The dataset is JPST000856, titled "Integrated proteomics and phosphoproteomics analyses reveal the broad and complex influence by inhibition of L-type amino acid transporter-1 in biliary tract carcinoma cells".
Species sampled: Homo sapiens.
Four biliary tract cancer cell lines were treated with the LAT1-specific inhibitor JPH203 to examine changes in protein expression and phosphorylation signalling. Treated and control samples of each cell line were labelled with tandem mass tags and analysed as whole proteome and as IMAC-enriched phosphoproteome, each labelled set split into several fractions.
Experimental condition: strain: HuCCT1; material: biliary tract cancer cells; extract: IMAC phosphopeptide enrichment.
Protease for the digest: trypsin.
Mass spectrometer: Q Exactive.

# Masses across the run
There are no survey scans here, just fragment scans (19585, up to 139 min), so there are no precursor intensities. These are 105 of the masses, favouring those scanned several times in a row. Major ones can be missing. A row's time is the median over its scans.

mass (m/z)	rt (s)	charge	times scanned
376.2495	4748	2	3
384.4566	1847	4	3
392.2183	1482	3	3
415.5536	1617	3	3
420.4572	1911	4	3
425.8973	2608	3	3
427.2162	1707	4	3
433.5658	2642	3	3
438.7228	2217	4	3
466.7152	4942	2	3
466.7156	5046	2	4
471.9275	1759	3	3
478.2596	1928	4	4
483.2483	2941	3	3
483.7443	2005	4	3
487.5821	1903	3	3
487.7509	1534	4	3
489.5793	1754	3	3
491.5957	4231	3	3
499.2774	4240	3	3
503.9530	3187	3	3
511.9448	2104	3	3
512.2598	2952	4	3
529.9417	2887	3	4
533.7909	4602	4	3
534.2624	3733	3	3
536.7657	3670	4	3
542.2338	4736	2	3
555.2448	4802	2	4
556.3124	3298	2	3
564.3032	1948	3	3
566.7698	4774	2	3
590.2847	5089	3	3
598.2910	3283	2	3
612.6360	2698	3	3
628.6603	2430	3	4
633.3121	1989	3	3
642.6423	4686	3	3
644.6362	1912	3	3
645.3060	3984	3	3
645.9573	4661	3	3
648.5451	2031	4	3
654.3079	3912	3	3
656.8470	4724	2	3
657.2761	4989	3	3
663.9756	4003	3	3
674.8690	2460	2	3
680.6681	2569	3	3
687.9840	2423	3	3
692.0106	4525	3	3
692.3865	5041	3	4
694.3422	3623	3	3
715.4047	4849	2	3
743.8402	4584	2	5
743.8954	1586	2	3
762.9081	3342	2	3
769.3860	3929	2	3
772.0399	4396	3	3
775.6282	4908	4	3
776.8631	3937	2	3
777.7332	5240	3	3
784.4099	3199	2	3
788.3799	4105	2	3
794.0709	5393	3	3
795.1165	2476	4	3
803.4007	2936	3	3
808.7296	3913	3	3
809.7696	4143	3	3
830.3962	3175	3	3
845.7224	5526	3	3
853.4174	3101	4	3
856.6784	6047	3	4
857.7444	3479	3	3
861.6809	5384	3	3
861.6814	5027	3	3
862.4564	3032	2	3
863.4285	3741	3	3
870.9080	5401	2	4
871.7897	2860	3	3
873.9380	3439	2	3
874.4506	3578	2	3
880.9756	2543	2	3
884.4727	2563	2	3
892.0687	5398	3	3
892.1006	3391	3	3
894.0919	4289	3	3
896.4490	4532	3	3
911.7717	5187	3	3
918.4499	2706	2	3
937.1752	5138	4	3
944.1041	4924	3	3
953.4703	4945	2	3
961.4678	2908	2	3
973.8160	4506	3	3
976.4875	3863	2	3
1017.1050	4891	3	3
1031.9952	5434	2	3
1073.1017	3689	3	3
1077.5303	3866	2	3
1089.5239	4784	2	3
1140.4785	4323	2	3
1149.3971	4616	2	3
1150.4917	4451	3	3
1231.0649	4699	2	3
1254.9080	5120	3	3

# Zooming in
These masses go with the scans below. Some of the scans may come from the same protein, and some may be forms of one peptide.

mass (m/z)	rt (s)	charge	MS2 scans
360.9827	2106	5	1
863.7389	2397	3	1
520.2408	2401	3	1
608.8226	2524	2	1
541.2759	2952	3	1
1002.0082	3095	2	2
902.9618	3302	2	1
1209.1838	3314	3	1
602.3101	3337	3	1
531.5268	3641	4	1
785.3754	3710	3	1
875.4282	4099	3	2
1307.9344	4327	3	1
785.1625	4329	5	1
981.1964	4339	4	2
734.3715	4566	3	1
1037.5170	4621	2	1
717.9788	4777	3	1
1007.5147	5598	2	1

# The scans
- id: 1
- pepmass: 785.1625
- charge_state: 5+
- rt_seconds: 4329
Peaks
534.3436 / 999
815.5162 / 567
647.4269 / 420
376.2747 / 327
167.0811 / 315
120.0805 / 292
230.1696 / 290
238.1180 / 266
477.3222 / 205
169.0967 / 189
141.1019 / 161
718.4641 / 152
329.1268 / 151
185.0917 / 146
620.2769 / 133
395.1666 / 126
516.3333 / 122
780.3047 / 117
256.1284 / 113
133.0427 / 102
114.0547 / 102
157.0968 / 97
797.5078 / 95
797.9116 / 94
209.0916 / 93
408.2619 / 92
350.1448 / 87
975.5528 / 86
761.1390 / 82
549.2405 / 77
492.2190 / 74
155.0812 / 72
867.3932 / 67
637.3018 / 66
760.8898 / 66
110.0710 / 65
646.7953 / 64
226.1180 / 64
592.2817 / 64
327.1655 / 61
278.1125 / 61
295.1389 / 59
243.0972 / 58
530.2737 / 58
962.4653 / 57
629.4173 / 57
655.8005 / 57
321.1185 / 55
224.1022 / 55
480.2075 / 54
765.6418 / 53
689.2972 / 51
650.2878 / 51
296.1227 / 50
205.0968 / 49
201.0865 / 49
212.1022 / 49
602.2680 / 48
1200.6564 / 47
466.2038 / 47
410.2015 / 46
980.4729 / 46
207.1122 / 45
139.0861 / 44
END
Candidates:
* (ac)-AEPSAATQSHSISSSSFGAEPSAPGGGGS(ph)PGAC(cam)PALGTK(tmt): 40%
* (ac)-AEPS(ph)AATQSHSISSSSFGAEPSAPGGGGSPGAC(cam)PALGTK(tmt): 10%
* (ac)-AEPSAAT(ph)QSHSISSSSFGAEPSAPGGGGSPGAC(cam)PALGTK(tmt): 5%
* (ac)-AEPSAATQS(ph)HSISSSSFGAEPSAPGGGGSPGAC(cam)PALGTK(tmt): 5%
These differ only in where the modification sits.
Assignments (top candidate):
m/z 110.0710: H immonium
m/z 114.0547: b1+
m/z 120.0805: F immonium
m/z 133.0427: C(cam) immonium
m/z 141.1019: internal-AP-CO
m/z 155.0812: internal-PG
m/z 157.0968: internal-PS-CO
m/z 167.0811: internal-PS-H2O
m/z 169.0967: internal-AP
m/z 185.0917: internal-PS
m/z 201.0865: internal-AE
m/z 205.0968: internal-FG
m/z 212.1022: internal-PGG
m/z 226.1180: internal-APG
m/z 230.1696: cleaved tag
m/z 238.1180: internal-PSA-H2O
m/z 243.0972: b2+
m/z 256.1284: internal-PSA
m/z 327.1655: internal-PSAA
m/z 329.1268: internal-AC(cam)P
m/z 376.2747: y1+
m/z 408.2619: y6++
m/z 410.2015: internal-PSAPG
m/z 477.3222: y2+
m/z 480.2075: b5-H2O+
m/z 516.3333: y3-H2O+
m/z 534.3436: y3+
m/z 629.4173: y4-H2O+
m/z 646.7953: b13-NH3++
m/z 647.4269: y4+
m/z 718.4641: y5+
m/z 797.5078: y6-H2O+
m/z 797.9116: y16-H3PO4++
m/z 815.5162: y6+
m/z 975.5528: y7+
m/z 1200.6564: y10+

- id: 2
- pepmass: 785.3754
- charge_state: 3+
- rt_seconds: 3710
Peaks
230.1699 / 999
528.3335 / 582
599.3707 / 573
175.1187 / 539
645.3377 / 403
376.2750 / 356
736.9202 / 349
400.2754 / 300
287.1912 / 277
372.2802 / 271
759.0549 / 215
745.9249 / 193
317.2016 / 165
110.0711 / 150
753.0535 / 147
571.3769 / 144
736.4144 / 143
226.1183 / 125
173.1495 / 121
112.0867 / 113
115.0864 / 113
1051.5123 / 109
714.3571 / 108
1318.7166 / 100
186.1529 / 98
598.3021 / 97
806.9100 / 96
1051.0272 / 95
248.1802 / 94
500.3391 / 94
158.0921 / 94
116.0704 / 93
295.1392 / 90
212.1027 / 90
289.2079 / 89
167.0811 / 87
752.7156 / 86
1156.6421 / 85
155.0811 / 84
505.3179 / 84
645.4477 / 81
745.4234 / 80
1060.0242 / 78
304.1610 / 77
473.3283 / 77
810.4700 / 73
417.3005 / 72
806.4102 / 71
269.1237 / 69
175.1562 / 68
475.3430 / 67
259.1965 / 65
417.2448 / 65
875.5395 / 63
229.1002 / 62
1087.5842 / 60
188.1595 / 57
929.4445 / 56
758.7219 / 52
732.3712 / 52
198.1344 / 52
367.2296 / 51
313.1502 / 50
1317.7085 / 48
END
Candidates:
* (tmt)-GIQAPGGTSQMERS(ph)PMLER: 60%
* (tmt)-GIQAPGGTS(ph)QMERSPMLER: 20%
* (tmt)-GIQAPGGT(ph)SQMERSPMLER: 20%
These differ only in where the modification sits.
Assignments (top candidate):
m/z 112.0867: R-NH3 immonium
m/z 158.0921: y1-NH3+
m/z 175.1187: y1+
m/z 212.1027: internal-PGG
m/z 226.1183: internal-APG
m/z 230.1699: cleaved tag
m/z 259.1965: a1+
m/z 287.1912: b1+
m/z 304.1610: y2+
m/z 313.1502: internal-PGGT
m/z 372.2802: a2+
m/z 400.2754: b2+
m/z 417.2448: y3+
m/z 500.3391: a3+
m/z 528.3335: b3+
m/z 571.3769: a4+
m/z 599.3707: b4+
m/z 645.3377: y5+
m/z 714.3571: y6-H3PO4+
m/z 736.4144: b6-NH3+
m/z 752.7156: parent-H3PO4+++
m/z 753.0535: parent-H3PO4+++ iso1
m/z 806.4102: b14-H3PO4++
m/z 806.9100: b14-H3PO4++ iso1
m/z 810.4700: b7+

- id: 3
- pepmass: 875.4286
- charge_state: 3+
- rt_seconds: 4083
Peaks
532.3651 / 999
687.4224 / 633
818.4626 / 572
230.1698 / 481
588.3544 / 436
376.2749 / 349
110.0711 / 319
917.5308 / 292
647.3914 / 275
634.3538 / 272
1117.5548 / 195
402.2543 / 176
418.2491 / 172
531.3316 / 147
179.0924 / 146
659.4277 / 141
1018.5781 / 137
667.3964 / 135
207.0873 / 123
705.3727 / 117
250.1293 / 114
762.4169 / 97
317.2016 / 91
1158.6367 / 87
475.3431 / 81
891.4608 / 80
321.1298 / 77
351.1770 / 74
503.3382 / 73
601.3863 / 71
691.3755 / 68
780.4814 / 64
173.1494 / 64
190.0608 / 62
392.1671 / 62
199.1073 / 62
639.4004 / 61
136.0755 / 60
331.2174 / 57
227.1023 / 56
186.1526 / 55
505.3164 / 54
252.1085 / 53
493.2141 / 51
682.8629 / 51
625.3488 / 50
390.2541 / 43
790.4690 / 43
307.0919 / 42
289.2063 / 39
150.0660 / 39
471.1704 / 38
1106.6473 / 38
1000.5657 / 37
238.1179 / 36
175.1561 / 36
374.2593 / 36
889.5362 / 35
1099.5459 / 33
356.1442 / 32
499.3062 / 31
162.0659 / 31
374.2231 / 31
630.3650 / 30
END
Candidates: no reliable match

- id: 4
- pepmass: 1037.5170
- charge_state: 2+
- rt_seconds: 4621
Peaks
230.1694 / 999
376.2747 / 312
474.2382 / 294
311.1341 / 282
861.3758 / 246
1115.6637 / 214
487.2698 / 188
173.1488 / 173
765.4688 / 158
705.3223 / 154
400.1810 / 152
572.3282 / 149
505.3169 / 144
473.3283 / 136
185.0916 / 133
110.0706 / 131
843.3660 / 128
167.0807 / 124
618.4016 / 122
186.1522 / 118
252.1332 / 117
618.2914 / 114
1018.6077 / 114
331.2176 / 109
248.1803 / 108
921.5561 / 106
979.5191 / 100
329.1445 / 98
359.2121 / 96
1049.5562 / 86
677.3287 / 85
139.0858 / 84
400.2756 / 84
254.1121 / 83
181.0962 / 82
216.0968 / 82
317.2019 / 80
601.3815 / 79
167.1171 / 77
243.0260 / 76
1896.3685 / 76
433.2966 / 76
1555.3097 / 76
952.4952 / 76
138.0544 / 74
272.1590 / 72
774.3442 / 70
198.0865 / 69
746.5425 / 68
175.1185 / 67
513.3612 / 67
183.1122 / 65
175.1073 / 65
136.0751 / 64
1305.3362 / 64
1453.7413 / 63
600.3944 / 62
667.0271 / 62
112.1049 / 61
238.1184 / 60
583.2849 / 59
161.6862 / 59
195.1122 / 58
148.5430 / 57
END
Candidates:
* (tmt)-EDSGSSS(ph)PPGVFLEK(tmt): 70%
* (tmt)-EDSGSS(ph)SPPGVFLEK(tmt): 20%
These differ only in where the modification sits.
Assignments (top candidate):
m/z 230.1694: cleaved tag
m/z 252.1332: internal-PPG
m/z 331.2176: a1+
m/z 359.2121: b1+
m/z 376.2747: y1+
m/z 474.2382: b2+
m/z 505.3169: y2+
m/z 600.3944: y3-H2O+
m/z 618.2914: b4+
m/z 618.4016: y3+
m/z 677.3287: a5+
m/z 705.3223: b5+
m/z 765.4688: y4+
m/z 774.3442: b6-H2O+
m/z 861.3758: b7-H3PO4+
m/z 921.5561: y6+
m/z 1018.6077: y7+
m/z 1115.6637: y8+

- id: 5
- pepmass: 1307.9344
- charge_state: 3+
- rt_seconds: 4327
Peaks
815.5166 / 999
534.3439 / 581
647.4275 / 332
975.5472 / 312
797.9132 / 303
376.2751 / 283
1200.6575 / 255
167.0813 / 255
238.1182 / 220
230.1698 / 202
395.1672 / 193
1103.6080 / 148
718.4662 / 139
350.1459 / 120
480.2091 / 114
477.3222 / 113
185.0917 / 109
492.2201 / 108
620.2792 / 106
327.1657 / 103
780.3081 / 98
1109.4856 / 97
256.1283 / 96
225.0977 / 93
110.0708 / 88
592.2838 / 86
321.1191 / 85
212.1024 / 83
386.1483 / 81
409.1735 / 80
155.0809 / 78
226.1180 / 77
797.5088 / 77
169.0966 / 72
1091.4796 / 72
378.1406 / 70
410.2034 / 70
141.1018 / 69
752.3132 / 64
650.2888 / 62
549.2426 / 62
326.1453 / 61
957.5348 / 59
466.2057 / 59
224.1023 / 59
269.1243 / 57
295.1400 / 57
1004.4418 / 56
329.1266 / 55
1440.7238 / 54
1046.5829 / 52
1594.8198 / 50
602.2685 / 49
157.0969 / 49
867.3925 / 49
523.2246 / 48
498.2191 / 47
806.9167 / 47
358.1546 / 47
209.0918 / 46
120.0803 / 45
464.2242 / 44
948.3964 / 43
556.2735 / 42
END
Candidates:
* (ac)-AEPSAATQSHSISSSSFGAEPSAPGGGGS(ph)PGAC(cam)PALGTK(tmt): 65%
* (ac)-AEPSAATQSHSIS(ph)SSSFGAEPSAPGGGGSPGAC(cam)PALGTK(tmt): 5%
These differ only in where the modification sits.
Assignments (top candidate):
m/z 110.0708: H immonium
m/z 120.0803: F immonium
m/z 141.1018: internal-AP-CO
m/z 155.0809: internal-PG
m/z 157.0969: internal-PS-CO
m/z 167.0813: internal-PS-H2O
m/z 169.0966: internal-AP
m/z 185.0917: internal-PS
m/z 212.1024: internal-PGG
m/z 225.0977: internal-SH
m/z 226.1180: internal-APG
m/z 230.1698: cleaved tag
m/z 238.1182: internal-PSA-H2O
m/z 256.1283: internal-PSA
m/z 269.1243: internal-PGGG
m/z 326.1453: internal-PGGGG
m/z 327.1657: internal-PSAA
m/z 329.1266: internal-AC(cam)P
m/z 376.2751: y1+
m/z 386.1483: internal-PGAC(cam)
m/z 409.1735: b4-H2O+
m/z 410.2034: internal-PSAPG
m/z 477.3222: y2+
m/z 480.2091: b5-H2O+
m/z 498.2191: b5+
m/z 534.3439: y3+
m/z 556.2735: internal-PSAATQ
m/z 647.4275: y4+
m/z 718.4662: y5+
m/z 797.5088: y6-H2O+
m/z 797.9132: y16-H3PO4++
m/z 815.5166: y6+
m/z 957.5348: y7-H2O+
m/z 975.5472: y7+
m/z 1004.4418: b10-H2O+
m/z 1046.5829: y8+
m/z 1091.4796: b11-H2O+
m/z 1103.6080: y9+
m/z 1109.4856: b11+
m/z 1200.6575: y10+
m/z 1594.8198: y16-H3PO4+

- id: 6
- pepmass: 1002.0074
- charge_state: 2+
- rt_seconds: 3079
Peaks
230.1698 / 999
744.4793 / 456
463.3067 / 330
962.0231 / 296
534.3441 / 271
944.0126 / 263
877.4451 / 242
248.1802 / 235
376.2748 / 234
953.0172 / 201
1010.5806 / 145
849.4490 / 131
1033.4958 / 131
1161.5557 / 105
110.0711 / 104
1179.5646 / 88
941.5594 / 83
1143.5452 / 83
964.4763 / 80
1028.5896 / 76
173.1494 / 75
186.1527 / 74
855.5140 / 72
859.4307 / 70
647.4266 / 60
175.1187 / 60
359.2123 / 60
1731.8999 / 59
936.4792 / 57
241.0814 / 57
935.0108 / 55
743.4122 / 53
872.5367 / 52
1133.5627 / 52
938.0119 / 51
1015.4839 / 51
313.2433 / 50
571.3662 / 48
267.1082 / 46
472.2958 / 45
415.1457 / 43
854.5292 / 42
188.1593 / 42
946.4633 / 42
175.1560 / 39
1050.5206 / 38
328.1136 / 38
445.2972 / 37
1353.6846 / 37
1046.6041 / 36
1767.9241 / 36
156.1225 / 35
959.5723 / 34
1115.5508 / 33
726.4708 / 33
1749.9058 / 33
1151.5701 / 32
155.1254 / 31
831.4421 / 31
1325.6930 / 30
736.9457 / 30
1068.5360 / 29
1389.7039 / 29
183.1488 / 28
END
Candidates:
* (ac)-SESSSK(tmt)SS(ph)QPLASK(tmt): 85%
* (ac)-SESSSK(tmt)S(ph)SQPLASK(tmt): 10%
These differ only in where the modification sits.
Assignments (top candidate):
m/z 230.1698: cleaved tag
m/z 241.0814: b2-H2O+
m/z 328.1136: b3-H2O+
m/z 376.2748: y1+
m/z 415.1457: b4-H2O+
m/z 445.2972: y2-H2O+
m/z 463.3067: y2+
m/z 534.3441: y3+
m/z 647.4266: y4+
m/z 726.4708: y5-H2O+
m/z 736.9457: y10-H3PO4++
m/z 744.4793: y5+
m/z 849.4490: a6+
m/z 854.5292: y6-H2O+
m/z 855.5140: y6-NH3+
m/z 859.4307: b6-H2O+
m/z 872.5367: y6+
m/z 877.4451: b6+
m/z 936.4792: a7+
m/z 941.5594: y7-H3PO4+
m/z 946.4633: b7-H2O+
m/z 953.0172: parent-H3PO4++
m/z 964.4763: b7+
m/z 1028.5896: y8-H3PO4+
m/z 1033.4958: b8-H3PO4+
m/z 1161.5557: b9-H3PO4+

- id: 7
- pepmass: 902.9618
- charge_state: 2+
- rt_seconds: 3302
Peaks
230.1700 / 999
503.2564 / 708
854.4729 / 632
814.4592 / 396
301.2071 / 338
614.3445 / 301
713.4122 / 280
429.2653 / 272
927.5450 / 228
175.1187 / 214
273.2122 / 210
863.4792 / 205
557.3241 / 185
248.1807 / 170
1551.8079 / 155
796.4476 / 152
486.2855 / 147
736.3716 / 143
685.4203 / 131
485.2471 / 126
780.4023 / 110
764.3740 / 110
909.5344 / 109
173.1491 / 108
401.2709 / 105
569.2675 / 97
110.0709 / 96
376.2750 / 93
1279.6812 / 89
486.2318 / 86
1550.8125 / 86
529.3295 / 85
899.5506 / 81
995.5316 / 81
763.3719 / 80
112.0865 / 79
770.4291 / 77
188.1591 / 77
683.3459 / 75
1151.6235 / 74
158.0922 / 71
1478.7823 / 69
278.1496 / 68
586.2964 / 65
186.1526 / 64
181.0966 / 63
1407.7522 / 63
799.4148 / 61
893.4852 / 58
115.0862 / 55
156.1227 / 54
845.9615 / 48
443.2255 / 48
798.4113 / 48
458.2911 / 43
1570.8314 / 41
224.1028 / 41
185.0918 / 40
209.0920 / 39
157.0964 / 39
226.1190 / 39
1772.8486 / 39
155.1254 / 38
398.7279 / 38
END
Candidates:
* (tmt)-AQGAGVTLPPT(ph)PSGSR: 98%
Assignments:
m/z 112.0865: R-NH3 immonium
m/z 157.0964: internal-GV
m/z 158.0922: y1-NH3+
m/z 175.1187: y1+
m/z 185.0918: internal-PS
m/z 230.1700: cleaved tag
m/z 273.2122: a1+
m/z 301.2071: b1+
m/z 401.2709: a2+
m/z 429.2653: b2+
m/z 458.2911: a3+
m/z 485.2471: y5-H2O+
m/z 486.2318: y5-NH3+
m/z 486.2855: b3+
m/z 503.2564: y5+
m/z 529.3295: a4+
m/z 557.3241: b4+
m/z 586.2964: y6-H3PO4+
m/z 614.3445: b5+
m/z 683.3459: y7-H3PO4+
m/z 685.4203: a6+
m/z 713.4122: b6+
m/z 780.4023: y8-H3PO4+
m/z 796.4476: b7-H2O+
m/z 814.4592: b7+
m/z 893.4852: y9-H3PO4+
m/z 899.5506: a8+
m/z 909.5344: b8-H2O+
m/z 927.5450: b8+

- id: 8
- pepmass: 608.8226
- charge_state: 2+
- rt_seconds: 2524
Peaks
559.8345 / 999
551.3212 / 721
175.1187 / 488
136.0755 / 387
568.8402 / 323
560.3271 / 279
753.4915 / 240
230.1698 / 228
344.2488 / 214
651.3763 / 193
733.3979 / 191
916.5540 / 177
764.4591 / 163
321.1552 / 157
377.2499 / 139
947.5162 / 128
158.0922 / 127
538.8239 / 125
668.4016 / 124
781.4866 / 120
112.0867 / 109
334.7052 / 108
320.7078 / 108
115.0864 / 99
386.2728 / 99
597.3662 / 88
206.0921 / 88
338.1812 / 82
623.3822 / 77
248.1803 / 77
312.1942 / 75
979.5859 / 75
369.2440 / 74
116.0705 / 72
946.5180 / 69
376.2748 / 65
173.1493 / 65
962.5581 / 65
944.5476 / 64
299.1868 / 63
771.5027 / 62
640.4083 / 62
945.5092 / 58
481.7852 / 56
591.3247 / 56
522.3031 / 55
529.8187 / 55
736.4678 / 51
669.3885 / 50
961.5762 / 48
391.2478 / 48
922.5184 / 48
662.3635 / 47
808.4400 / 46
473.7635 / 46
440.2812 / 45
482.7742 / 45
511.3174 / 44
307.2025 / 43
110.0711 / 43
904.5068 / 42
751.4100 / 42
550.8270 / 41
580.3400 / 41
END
Candidates:
* (tmt)-RAAS(ph)AIYR: 99%
Assignments:
m/z 112.0867: R-NH3 immonium
m/z 136.0755: Y immonium
m/z 158.0922: y1-NH3+
m/z 175.1187: y1+
m/z 230.1698: cleaved tag
m/z 299.1868: b4-H3PO4++
m/z 321.1552: y2-NH3+
m/z 334.7052: b5-H3PO4++
m/z 338.1812: y2+
m/z 386.2728: b1+
m/z 391.2478: b6-H3PO4++
m/z 440.2812: b2-NH3+
m/z 511.3174: b3-NH3+
m/z 522.3031: y4+
m/z 559.8345: parent-H3PO4++
m/z 591.3247: y5-H3PO4+
m/z 597.3662: b4-H3PO4+
m/z 662.3635: y6-H3PO4+
m/z 668.4016: b5-H3PO4+
m/z 733.3979: y7-H3PO4+
m/z 781.4866: b6-H3PO4+
m/z 944.5476: b7-H3PO4+

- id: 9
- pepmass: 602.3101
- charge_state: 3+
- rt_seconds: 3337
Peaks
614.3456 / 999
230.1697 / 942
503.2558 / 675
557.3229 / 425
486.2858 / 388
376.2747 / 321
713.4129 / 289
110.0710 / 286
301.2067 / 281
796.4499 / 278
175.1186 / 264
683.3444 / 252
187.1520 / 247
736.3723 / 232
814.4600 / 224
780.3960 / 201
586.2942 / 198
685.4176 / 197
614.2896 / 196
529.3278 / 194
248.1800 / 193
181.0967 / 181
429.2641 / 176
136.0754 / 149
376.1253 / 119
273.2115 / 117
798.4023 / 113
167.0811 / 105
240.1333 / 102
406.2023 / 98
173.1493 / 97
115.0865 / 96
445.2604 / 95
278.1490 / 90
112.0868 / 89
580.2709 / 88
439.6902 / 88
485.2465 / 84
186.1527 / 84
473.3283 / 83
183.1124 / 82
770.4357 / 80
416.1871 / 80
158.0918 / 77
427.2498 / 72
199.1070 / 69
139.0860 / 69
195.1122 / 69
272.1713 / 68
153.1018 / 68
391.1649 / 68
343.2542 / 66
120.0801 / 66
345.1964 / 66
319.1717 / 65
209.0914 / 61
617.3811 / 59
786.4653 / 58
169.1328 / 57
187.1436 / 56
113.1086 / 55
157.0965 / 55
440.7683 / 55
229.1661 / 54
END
The same neutral mass as scan 7, in a different charge state. Shared peaks include that scan's b2+, b3+, b4+, b5+, b6+, b7+, y1+ and y5+.
Candidates:
* (tmt)-AQGAGVTLPPT(ph)PSGSR: 99%
Assignments:
m/z 112.0868: R-NH3 immonium
m/z 157.0965: internal-GV
m/z 158.0918: y1-NH3+
m/z 175.1186: y1+
m/z 195.1122: internal-PP
m/z 230.1697: cleaved tag
m/z 273.2115: a1+
m/z 301.2067: b1+
m/z 319.1717: y3+
m/z 376.1253: internal-PPT(ph)
m/z 391.1649: y7++
m/z 406.2023: y4+
m/z 429.2641: b2+
m/z 439.6902: y8++
m/z 485.2465: y5-H2O+
m/z 486.2858: b3+
m/z 503.2558: y5+
m/z 529.3278: a4+
m/z 557.3229: b4+
m/z 586.2942: y6-H3PO4+
m/z 614.3456: b5+
m/z 683.3444: y7-H3PO4+
m/z 685.4176: a6+
m/z 713.4129: b6+
m/z 780.3960: y8-H3PO4+
m/z 786.4653: a7+
m/z 796.4499: b7-H2O+
m/z 814.4600: b7+

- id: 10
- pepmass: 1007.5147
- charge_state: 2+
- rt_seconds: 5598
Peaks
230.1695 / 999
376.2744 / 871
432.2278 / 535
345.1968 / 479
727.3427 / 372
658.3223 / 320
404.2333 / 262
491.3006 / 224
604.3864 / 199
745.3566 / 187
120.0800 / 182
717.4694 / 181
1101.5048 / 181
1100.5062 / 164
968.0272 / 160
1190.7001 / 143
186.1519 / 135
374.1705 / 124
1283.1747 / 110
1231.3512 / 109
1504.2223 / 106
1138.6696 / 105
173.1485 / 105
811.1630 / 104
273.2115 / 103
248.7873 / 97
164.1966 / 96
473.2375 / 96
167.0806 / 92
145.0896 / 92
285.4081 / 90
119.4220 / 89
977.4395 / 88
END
Candidates:
* (tmt)-DSPES(ph)PFEVIIDK(tmt): 99%
Assignments:
m/z 120.0800: F immonium
m/z 230.1695: cleaved tag
m/z 345.1968: b1+
m/z 374.1705: internal-PFE
m/z 376.2744: y1+
m/z 404.2333: a2+
m/z 432.2278: b2+
m/z 473.2375: internal-PFEV
m/z 491.3006: y2+
m/z 604.3864: y3+
m/z 658.3223: b4+
m/z 717.4694: y4+
m/z 727.3427: b5-H3PO4+
m/z 1100.5062: b8-H3PO4+
m/z 1101.5048: b8-H3PO4+ iso1

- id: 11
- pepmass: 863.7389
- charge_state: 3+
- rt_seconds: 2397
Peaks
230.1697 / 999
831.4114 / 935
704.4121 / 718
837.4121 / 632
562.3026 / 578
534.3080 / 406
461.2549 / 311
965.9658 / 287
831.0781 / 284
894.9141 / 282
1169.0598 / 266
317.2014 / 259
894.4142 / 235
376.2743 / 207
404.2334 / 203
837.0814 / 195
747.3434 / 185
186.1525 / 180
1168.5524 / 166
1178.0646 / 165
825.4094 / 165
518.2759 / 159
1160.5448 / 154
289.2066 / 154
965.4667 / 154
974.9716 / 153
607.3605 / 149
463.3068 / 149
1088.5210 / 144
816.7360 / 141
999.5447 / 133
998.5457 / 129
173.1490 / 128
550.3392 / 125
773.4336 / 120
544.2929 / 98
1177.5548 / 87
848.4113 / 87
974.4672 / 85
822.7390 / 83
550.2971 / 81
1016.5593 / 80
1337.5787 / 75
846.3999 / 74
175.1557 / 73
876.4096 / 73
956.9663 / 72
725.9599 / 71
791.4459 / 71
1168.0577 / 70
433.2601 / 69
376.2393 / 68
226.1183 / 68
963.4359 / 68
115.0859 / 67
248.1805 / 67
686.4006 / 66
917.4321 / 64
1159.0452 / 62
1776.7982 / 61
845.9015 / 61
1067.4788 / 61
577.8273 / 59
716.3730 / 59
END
Candidates:
* (tmt)-SSGTPGC(cam)SSGTERPQS(ph)PGSSK(tmt): 98%
Assignments:
m/z 230.1697: cleaved tag
m/z 289.2066: a1+
m/z 317.2014: b1+
m/z 376.2393: a2+
m/z 376.2743: y1+
m/z 404.2334: b2+
m/z 433.2601: a3+
m/z 461.2549: b3+
m/z 463.3068: y2+
m/z 534.3080: a4+
m/z 544.2929: b4-H2O+
m/z 550.3392: y3+
m/z 562.3026: b4+
m/z 577.8273: y9-H3PO4++
m/z 607.3605: y4+
m/z 686.4006: y5-H2O+
m/z 704.4121: y5+
m/z 716.3730: b6+
m/z 747.3434: b13++
m/z 773.4336: y6-H3PO4+
m/z 831.0781: parent-H3PO4+++
m/z 848.4113: a7+
m/z 876.4096: b7+
m/z 894.4142: b16-H3PO4++
m/z 894.9141: b16-H3PO4++ iso1
m/z 963.4359: b8+
m/z 965.4667: y17-H3PO4++
m/z 965.9658: y17-H3PO4++ iso1
m/z 998.5457: y8-H3PO4+
m/z 999.5447: y8-H3PO4+ iso1
m/z 1337.5787: b12+

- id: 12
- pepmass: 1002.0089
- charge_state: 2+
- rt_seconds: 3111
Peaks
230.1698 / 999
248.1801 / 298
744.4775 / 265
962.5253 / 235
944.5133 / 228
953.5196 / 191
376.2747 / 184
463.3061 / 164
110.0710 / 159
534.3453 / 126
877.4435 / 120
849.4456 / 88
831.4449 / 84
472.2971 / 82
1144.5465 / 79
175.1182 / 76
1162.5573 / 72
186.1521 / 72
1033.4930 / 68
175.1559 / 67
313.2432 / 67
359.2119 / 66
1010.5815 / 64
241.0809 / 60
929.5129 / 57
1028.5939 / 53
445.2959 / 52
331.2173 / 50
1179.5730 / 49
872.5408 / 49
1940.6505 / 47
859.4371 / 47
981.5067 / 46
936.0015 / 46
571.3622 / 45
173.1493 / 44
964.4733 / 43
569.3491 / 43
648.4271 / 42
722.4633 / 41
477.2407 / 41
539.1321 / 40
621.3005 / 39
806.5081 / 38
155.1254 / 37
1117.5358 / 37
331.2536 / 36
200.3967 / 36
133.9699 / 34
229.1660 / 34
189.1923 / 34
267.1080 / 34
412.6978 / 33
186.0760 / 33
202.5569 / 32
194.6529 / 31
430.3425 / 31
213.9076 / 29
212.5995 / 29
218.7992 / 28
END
The same precursor as scan 6. Recurring here: scan 6's b6+, b7+, y1+, y2+, y3+, y5+ and y6+.
Candidates:
* (ac)-SESSSK(tmt)SS(ph)QPLASK(tmt): 98%
Assignments:
m/z 230.1698: cleaved tag
m/z 241.0809: b2-H2O+
m/z 376.2747: y1+
m/z 445.2959: y2-H2O+
m/z 463.3061: y2+
m/z 534.3453: y3+
m/z 744.4775: y5+
m/z 849.4456: a6+
m/z 859.4371: b6-H2O+
m/z 872.5408: y6+
m/z 877.4435: b6+
m/z 964.4733: b7+
m/z 1028.5939: y8-H3PO4+
m/z 1033.4930: b8-H3PO4+

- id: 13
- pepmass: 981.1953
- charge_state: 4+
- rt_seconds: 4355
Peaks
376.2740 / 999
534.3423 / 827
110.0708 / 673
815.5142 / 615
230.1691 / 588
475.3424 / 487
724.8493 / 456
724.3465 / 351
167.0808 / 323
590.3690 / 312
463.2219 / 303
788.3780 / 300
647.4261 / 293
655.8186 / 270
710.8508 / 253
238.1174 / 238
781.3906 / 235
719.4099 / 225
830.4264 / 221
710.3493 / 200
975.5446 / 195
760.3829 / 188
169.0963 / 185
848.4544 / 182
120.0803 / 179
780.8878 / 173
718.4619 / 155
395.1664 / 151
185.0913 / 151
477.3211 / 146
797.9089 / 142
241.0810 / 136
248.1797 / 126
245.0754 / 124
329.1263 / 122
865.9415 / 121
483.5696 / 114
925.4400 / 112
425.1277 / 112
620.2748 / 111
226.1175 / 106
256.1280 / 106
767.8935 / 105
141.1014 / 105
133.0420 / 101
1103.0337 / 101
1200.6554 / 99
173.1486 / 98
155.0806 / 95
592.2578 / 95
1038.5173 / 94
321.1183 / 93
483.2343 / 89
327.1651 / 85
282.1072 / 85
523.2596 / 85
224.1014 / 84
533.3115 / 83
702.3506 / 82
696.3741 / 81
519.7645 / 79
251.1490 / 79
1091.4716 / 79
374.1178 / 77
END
Candidates:
* (ac)-AEPSAATQSHSISSSSFGAEPSAPGGGGS(ph)PGAC(cam)PALGTK(tmt): 35%
* (ac)-AEPSAAT(ph)QSHSISSSSFGAEPSAPGGGGSPGAC(cam)PALGTK(tmt): 15%
* (ac)-AEPS(ph)AATQSHSISSSSFGAEPSAPGGGGSPGAC(cam)PALGTK(tmt): 10%
* (ac)-AEPSAATQSHS(ph)ISSSSFGAEPSAPGGGGSPGAC(cam)PALGTK(tmt): 10%
These differ only in where the modification sits.
Assignments (top candidate):
m/z 110.0708: H immonium
m/z 120.0803: F immonium
m/z 133.0420: C(cam) immonium
m/z 226.1175: internal-APG
m/z 230.1691: cleaved tag
m/z 238.1174: internal-PSA-H2O
m/z 256.1280: internal-PSA
m/z 327.1651: internal-PSAA
m/z 329.1263: internal-AC(cam)P
m/z 376.2740: y1+
m/z 477.3211: y2+
m/z 534.3423: y3+
m/z 647.4261: y4+
m/z 718.4619: y5+
m/z 797.9089: y16-H3PO4++
m/z 815.5142: y6+
m/z 975.5446: y7+
m/z 1091.4716: b11-H2O+
m/z 1200.6554: y10+

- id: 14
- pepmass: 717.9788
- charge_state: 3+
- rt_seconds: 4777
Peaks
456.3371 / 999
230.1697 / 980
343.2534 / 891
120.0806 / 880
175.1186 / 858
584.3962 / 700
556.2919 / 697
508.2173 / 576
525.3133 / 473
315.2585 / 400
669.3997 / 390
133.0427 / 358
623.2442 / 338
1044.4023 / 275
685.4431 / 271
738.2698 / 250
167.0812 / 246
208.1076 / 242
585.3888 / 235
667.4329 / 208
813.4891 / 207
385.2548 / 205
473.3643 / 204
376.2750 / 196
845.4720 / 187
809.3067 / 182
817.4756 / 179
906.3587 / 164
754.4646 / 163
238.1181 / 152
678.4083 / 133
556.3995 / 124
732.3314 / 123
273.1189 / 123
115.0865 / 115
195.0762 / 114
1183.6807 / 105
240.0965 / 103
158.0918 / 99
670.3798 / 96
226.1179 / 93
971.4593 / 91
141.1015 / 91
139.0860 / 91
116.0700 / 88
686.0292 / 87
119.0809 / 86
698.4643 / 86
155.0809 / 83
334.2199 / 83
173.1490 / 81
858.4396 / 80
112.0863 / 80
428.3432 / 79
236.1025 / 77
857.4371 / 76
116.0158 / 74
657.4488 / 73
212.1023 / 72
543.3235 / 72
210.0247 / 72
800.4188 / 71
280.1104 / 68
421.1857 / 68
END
Candidates:
* (tmt)-LLQTC(cam)FSS(ph)PADDSMDR: 75%
* (tmt)-LLQTC(cam)FS(ph)SPADDSMDR: 25%
These differ only in where the modification sits.
Assignments (top candidate):
m/z 112.0863: R-NH3 immonium
m/z 120.0806: F immonium
m/z 133.0427: C(cam) immonium
m/z 158.0918: y1-NH3+
m/z 175.1186: y1+
m/z 230.1697: cleaved tag
m/z 273.1189: y2-NH3+
m/z 315.2585: a1+
m/z 343.2534: b1+
m/z 421.1857: y3+
m/z 428.3432: a2+
m/z 456.3371: b2+
m/z 508.2173: y4+
m/z 556.3995: a3+
m/z 584.3962: b3+
m/z 623.2442: y5+
m/z 657.4488: a4+
m/z 667.4329: b4-H2O+
m/z 685.4431: b4+
m/z 738.2698: y6+
m/z 809.3067: y7+
m/z 817.4756: a5+
m/z 845.4720: b5+
m/z 906.3587: y8+

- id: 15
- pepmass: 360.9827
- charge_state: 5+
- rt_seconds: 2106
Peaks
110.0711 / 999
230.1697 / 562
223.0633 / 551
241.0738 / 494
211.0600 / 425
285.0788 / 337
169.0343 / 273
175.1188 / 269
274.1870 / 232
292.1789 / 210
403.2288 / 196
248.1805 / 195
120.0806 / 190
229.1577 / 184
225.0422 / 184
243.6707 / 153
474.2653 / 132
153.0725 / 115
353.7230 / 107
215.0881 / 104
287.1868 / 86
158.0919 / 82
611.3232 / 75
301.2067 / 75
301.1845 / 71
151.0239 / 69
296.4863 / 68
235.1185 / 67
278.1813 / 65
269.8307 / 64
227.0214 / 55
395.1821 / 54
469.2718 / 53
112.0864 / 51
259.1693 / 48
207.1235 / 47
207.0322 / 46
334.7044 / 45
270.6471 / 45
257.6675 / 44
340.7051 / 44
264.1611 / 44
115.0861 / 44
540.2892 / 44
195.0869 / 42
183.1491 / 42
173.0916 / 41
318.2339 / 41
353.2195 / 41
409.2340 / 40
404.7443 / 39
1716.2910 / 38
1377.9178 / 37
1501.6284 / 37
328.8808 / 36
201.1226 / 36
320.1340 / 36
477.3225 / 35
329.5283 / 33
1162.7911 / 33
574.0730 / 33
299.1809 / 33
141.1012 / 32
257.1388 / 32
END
Candidates:
* (tmt)-ARGS(ph)PHFQHAEVR: 99%
Assignments:
m/z 110.0711: H immonium
m/z 112.0864: R-NH3 immonium
m/z 120.0806: F immonium
m/z 158.0919: y1-NH3+
m/z 175.1188: y1+
m/z 229.1577: b2++
m/z 230.1697: cleaved tag
m/z 257.6675: b3++
m/z 274.1870: y2+
m/z 292.1789: b4-H3PO4++
m/z 301.2067: b1+
m/z 340.7051: b5-H3PO4++
m/z 403.2288: y3+
m/z 409.2340: b6-H3PO4++
m/z 474.2653: y4+
m/z 611.3232: y5+

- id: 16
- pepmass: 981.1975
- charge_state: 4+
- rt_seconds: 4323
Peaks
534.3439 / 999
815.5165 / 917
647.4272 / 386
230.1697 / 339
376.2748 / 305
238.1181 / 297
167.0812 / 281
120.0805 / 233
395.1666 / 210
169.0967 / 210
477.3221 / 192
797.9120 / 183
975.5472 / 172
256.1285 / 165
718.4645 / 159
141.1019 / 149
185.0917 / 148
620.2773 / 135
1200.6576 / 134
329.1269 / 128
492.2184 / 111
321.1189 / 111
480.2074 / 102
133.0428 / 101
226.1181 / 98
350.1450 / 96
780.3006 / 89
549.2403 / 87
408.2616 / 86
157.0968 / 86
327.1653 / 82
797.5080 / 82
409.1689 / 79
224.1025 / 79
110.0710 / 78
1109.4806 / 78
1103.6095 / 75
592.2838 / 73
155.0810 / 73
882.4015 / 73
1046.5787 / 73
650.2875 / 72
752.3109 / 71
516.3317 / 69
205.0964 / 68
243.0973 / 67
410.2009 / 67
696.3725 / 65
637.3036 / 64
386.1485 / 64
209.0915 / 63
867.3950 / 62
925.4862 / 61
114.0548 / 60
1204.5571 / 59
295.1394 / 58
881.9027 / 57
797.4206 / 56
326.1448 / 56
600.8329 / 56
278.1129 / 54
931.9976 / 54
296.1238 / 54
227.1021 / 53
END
Candidates:
* (ac)-AEPSAATQSHSISSSSFGAEPSAPGGGGS(ph)PGAC(cam)PALGTK(tmt): 70%
Assignments:
m/z 110.0710: H immonium
m/z 114.0548: b1+
m/z 120.0805: F immonium
m/z 133.0428: C(cam) immonium
m/z 141.1019: internal-AP-CO
m/z 155.0810: internal-PG
m/z 157.0968: internal-PS-CO
m/z 167.0812: internal-PS-H2O
m/z 169.0967: internal-AP
m/z 185.0917: internal-PS
m/z 205.0964: internal-FG
m/z 209.0915: internal-EP-H2O
m/z 226.1181: internal-APG
m/z 227.1021: internal-EP
m/z 230.1697: cleaved tag
m/z 238.1181: internal-PSA-H2O
m/z 243.0973: b2+
m/z 256.1285: internal-PSA
m/z 326.1448: internal-PGGGG
m/z 327.1653: internal-PSAA
m/z 329.1269: internal-AC(cam)P
m/z 376.2748: y1+
m/z 386.1485: internal-PGAC(cam)
m/z 408.2616: y6++
m/z 409.1689: b4-H2O+
m/z 410.2009: internal-PSAPG
m/z 477.3221: y2+
m/z 480.2074: b5-H2O+
m/z 516.3317: y3-H2O+
m/z 534.3439: y3+
m/z 600.8329: y10++
m/z 647.4272: y4+
m/z 718.4645: y5+
m/z 797.5080: y6-H2O+
m/z 797.9120: y16-H3PO4++
m/z 815.5165: y6+
m/z 975.5472: y7+
m/z 1046.5787: y8+
m/z 1103.6095: y9+
m/z 1109.4806: b11+
m/z 1200.6576: y10+
m/z 1204.5571: b12-H2O+

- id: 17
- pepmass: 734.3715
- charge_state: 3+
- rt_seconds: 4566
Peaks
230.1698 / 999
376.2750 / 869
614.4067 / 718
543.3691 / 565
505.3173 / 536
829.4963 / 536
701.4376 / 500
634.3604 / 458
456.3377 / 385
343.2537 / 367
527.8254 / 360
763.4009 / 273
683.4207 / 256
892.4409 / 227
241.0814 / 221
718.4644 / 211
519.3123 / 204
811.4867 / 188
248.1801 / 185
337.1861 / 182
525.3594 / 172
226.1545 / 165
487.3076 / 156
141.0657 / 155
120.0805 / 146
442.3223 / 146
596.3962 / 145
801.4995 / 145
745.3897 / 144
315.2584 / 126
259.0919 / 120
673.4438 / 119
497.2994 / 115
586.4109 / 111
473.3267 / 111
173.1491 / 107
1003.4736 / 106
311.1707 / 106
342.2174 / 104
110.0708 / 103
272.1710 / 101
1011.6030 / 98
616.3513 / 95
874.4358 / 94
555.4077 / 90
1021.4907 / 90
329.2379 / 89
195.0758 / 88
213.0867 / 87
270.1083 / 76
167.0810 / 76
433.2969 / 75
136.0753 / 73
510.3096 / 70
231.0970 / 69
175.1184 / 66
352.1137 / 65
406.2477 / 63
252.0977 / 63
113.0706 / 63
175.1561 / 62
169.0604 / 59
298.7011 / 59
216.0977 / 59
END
Candidates:
* (tmt)-LLSASQLS(ph)AEEEEEK(tmt): 95%
Assignments:
m/z 216.0977: internal-SQ
m/z 230.1698: cleaved tag
m/z 231.0970: internal-EE-CO
m/z 241.0814: internal-EE-H2O
m/z 259.0919: internal-EE
m/z 315.2584: a1+
m/z 343.2537: b1+
m/z 376.2750: y1+
m/z 456.3377: b2+
m/z 487.3076: y2-H2O+
m/z 505.3173: y2+
m/z 525.3594: b3-H2O+
m/z 543.3691: b3+
m/z 586.4109: a4+
m/z 596.3962: b4-H2O+
m/z 614.4067: b4+
m/z 616.3513: y3-H2O+
m/z 634.3604: y3+
m/z 673.4438: a5+
m/z 683.4207: b5-H2O+
m/z 701.4376: b5+
m/z 745.3897: y4-H2O+
m/z 763.4009: y4+
m/z 801.4995: a6+
m/z 811.4867: b6-H2O+
m/z 829.4963: b6+
m/z 874.4358: y5-H2O+
m/z 892.4409: y5+
m/z 1003.4736: y6-H2O+
m/z 1011.6030: b8-H3PO4+
m/z 1021.4907: y6+

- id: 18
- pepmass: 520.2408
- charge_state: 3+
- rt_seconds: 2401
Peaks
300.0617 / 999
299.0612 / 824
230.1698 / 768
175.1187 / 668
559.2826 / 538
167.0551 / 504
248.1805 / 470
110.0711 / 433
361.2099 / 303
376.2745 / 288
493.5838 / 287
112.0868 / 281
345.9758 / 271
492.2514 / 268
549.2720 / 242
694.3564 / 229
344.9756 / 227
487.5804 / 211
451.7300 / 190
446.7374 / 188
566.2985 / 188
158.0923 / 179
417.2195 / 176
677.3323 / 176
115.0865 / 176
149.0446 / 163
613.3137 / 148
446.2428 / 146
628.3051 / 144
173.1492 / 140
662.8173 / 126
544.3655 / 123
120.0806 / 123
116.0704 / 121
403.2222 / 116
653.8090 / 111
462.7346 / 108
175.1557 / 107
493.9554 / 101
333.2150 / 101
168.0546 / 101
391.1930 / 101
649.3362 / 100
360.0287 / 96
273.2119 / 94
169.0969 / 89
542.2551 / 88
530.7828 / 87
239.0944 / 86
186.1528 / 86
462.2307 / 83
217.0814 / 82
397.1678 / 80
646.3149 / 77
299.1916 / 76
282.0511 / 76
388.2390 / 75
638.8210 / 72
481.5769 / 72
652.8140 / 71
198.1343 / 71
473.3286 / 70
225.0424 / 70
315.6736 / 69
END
Candidates:
* (tmt)-MMGQRS(ph)PASER: 99%
Assignments:
m/z 112.0868: R-NH3 immonium
m/z 158.0923: y1-NH3+
m/z 175.1187: y1+
m/z 230.1698: cleaved tag
m/z 333.2150: a1+
m/z 361.2099: b1+
m/z 391.1930: y3+
m/z 417.2195: b5++
m/z 451.7300: b6-H3PO4++
m/z 462.2307: y4+
m/z 487.5804: parent-H3PO4+++
m/z 492.2514: b2+
m/z 542.2551: y5-NH3+
m/z 549.2720: b3+
m/z 559.2826: y5+
m/z 628.3051: y6-H3PO4+
m/z 649.3362: a4+
m/z 677.3323: b4+

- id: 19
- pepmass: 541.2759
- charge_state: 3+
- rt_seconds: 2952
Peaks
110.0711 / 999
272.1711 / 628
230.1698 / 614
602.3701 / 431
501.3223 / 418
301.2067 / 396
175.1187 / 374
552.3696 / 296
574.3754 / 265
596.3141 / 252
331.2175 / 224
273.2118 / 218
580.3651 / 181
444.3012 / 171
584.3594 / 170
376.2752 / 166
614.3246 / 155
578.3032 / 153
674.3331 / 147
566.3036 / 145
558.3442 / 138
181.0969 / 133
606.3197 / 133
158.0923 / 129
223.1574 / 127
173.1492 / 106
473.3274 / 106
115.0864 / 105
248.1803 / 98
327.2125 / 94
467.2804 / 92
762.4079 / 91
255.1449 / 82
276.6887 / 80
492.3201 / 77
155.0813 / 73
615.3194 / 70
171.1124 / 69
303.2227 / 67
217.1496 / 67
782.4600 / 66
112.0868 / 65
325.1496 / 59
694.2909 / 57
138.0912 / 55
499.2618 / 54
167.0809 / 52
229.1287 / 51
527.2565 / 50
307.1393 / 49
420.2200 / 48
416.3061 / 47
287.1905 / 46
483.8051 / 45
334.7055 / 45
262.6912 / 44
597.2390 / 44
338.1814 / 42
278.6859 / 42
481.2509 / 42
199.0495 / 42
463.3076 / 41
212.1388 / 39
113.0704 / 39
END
Candidates:
* (tmt)-TLGTPTQPGST(ph)PR: 90%
* (tmt)-TLGTPTQPGS(ph)TPR: 10%
These differ only in where the modification sits.
Assignments (top candidate):
m/z 112.0868: R-NH3 immonium
m/z 158.0923: y1-NH3+
m/z 175.1187: y1+
m/z 230.1698: cleaved tag
m/z 255.1449: y2-NH3+
m/z 272.1711: y2+
m/z 303.2227: a1+
m/z 331.2175: b1+
m/z 416.3061: a2+
m/z 444.3012: b2+
m/z 473.3274: a3+
m/z 499.2618: y5-H3PO4+
m/z 501.3223: b3+
m/z 574.3754: a4+
m/z 584.3594: b4-H2O+
m/z 596.3141: y6-H3PO4+
m/z 597.2390: y5+
m/z 602.3701: b4+
m/z 694.2909: y6+
m/z 782.4600: b6-H2O+

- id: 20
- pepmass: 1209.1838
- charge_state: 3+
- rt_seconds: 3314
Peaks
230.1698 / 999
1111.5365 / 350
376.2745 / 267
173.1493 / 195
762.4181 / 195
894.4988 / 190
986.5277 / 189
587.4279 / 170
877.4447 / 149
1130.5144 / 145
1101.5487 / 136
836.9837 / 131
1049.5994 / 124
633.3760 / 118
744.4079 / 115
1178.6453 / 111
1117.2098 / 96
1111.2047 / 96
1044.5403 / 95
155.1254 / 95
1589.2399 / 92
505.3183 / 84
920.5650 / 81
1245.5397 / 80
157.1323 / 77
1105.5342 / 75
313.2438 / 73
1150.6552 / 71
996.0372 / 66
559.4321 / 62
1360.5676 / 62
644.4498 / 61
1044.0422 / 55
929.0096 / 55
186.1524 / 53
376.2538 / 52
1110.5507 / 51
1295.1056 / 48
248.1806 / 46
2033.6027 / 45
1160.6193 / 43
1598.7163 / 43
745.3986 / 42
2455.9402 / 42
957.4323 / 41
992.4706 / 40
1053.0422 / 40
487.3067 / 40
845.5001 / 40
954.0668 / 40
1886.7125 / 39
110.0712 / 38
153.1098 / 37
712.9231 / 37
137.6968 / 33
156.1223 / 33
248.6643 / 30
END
Candidates:
* (tmt)-K(tmt)GFEEEHK(tmt)DS(ph)DDDS(ph)S(ph)DDEQEK(tmt): 99%
Assignments:
m/z 110.0712: H immonium
m/z 230.1698: cleaved tag
m/z 376.2745: y1+
m/z 487.3067: y2-H2O+
m/z 505.3183: y2+
m/z 559.4321: a1+
m/z 587.4279: b1+
m/z 633.3760: y3+
m/z 644.4498: b2+
m/z 744.4079: y4-H2O+
m/z 745.3986: y4-NH3+
m/z 762.4181: y4+
m/z 836.9837: b8++
m/z 877.4447: y5+
m/z 894.4988: b9++
m/z 920.5650: b4+
m/z 929.0096: b10-H3PO4++
m/z 986.5277: b11-H3PO4++
m/z 992.4706: y6+
m/z 1044.0422: b12-H3PO4++
m/z 1044.5403: b12-H3PO4++ iso1
m/z 1049.5994: b5+
m/z 1101.5487: b13-H3PO4++
m/z 1150.6552: a6+
m/z 1178.6453: b6+

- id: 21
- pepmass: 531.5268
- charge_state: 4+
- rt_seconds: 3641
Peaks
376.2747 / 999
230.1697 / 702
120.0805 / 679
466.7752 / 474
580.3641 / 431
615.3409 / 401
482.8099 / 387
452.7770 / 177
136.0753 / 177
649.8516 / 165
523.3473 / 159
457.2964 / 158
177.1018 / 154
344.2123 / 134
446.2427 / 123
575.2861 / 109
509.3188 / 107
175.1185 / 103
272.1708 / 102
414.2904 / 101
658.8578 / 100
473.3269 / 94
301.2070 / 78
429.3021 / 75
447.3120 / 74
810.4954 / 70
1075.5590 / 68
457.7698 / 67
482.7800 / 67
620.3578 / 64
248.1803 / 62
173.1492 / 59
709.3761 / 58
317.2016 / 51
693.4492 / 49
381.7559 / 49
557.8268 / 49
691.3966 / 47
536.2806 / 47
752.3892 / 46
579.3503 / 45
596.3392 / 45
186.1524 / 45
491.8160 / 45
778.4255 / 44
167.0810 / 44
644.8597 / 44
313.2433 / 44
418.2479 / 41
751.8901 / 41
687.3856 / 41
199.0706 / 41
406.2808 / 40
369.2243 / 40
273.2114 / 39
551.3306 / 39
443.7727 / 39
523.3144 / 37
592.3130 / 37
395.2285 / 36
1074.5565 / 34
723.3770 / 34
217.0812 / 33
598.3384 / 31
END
Candidates:
* (tmt)-SEEK(tmt)IS(ph)DSEGFK(tmt): 95%
Assignments:
m/z 120.0805: F immonium
m/z 199.0706: internal-SE-H2O
m/z 217.0812: internal-SE
m/z 230.1697: cleaved tag
m/z 317.2016: b1+
m/z 376.2747: y1+
m/z 418.2479: a2+
m/z 446.2427: b2+
m/z 457.7698: b4-H2O++
m/z 466.7752: b4++
m/z 523.3144: b5++
m/z 523.3473: y2+
m/z 557.8268: b6-H3PO4++
m/z 575.2861: b3+
m/z 580.3641: y3+
m/z 615.3409: b7-H3PO4++
m/z 658.8578: b8-H3PO4++
m/z 691.3966: y4-H2O+
m/z 723.3770: b9-H3PO4++
m/z 751.8901: b10-H3PO4++
m/z 752.3892: b10-H3PO4++ iso1
m/z 778.4255: y5-H2O+

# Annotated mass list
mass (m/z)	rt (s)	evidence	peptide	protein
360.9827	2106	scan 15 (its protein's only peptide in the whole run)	(tmt)-ARGS(ph)PHFQHAEVR	AMOTL2 (rests on one peptide)
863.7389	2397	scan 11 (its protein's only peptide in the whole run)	(tmt)-SSGTPGC(cam)SSGTERPQS(ph)PGSSK(tmt)	FANCM (rests on one peptide)
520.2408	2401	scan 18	(tmt)-MMGQRS(ph)PASER	SYNPO (or a close relative)
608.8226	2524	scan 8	(tmt)-RAAS(ph)AIYR	a variant or close relative of RALY
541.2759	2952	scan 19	(tmt)-TLGTPTQPGST(ph)PR (site uncertain)	NUP35
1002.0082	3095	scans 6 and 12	(ac)-SESSSK(tmt)SS(ph)QPLASK(tmt)	HMGA1
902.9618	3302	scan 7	(tmt)-AQGAGVTLPPT(ph)PSGSR	PDXDC1
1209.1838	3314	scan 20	(tmt)-K(tmt)GFEEEHK(tmt)DS(ph)DDDS(ph)S(ph)DDEQEK(tmt)	SF3B2
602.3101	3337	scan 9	(tmt)-AQGAGVTLPPT(ph)PSGSR	PDXDC1
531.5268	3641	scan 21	(tmt)-SEEK(tmt)IS(ph)DSEGFK(tmt)	SFPQ
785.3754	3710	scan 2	(tmt)-GIQAPGGTSQMERS(ph)PMLER (site uncertain)	SYNPO (or a close relative)
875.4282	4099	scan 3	not assigned	-
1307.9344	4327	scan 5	(ac)-AEPSAATQSHSISSSSFGAEPSAPGGGGS(ph)PGAC(cam)PALGTK(tmt) (uncertain)	RTN3, if the peptide is right
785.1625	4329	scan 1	(ac)-AEPSAATQSHSISSSSFGAEPSAPGGGGS(ph)PGAC(cam)PALGTK(tmt) (only a guess)	RTN3, if the peptide is right
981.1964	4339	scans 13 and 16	(ac)-AEPSAATQSHSISSSSFGAEPSAPGGGGS(ph)PGAC(cam)PALGTK(tmt) (uncertain)	RTN3, if the peptide is right
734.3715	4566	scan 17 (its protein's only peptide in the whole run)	(tmt)-LLSASQLS(ph)AEEEEEK(tmt)	HOXB6 (rests on one peptide)
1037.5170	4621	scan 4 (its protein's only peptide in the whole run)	(tmt)-EDSGSSS(ph)PPGVFLEK(tmt) (site uncertain)	ARHGAP39 (rests on one peptide)
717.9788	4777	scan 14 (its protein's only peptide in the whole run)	(tmt)-LLQTC(cam)FSS(ph)PADDSMDR (site uncertain)	HSPBP1 (rests on one peptide)
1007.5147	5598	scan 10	(tmt)-DSPES(ph)PFEVIIDK(tmt)	RTN3

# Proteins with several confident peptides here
- Scans 2 and 18: 2 peptides of Isoform 2 of Synaptopodin (SYNPO, Q8N3V7-2). These scans cover residues 244-262 and 299-309 of its 903 residues. Each could also come from a close relative.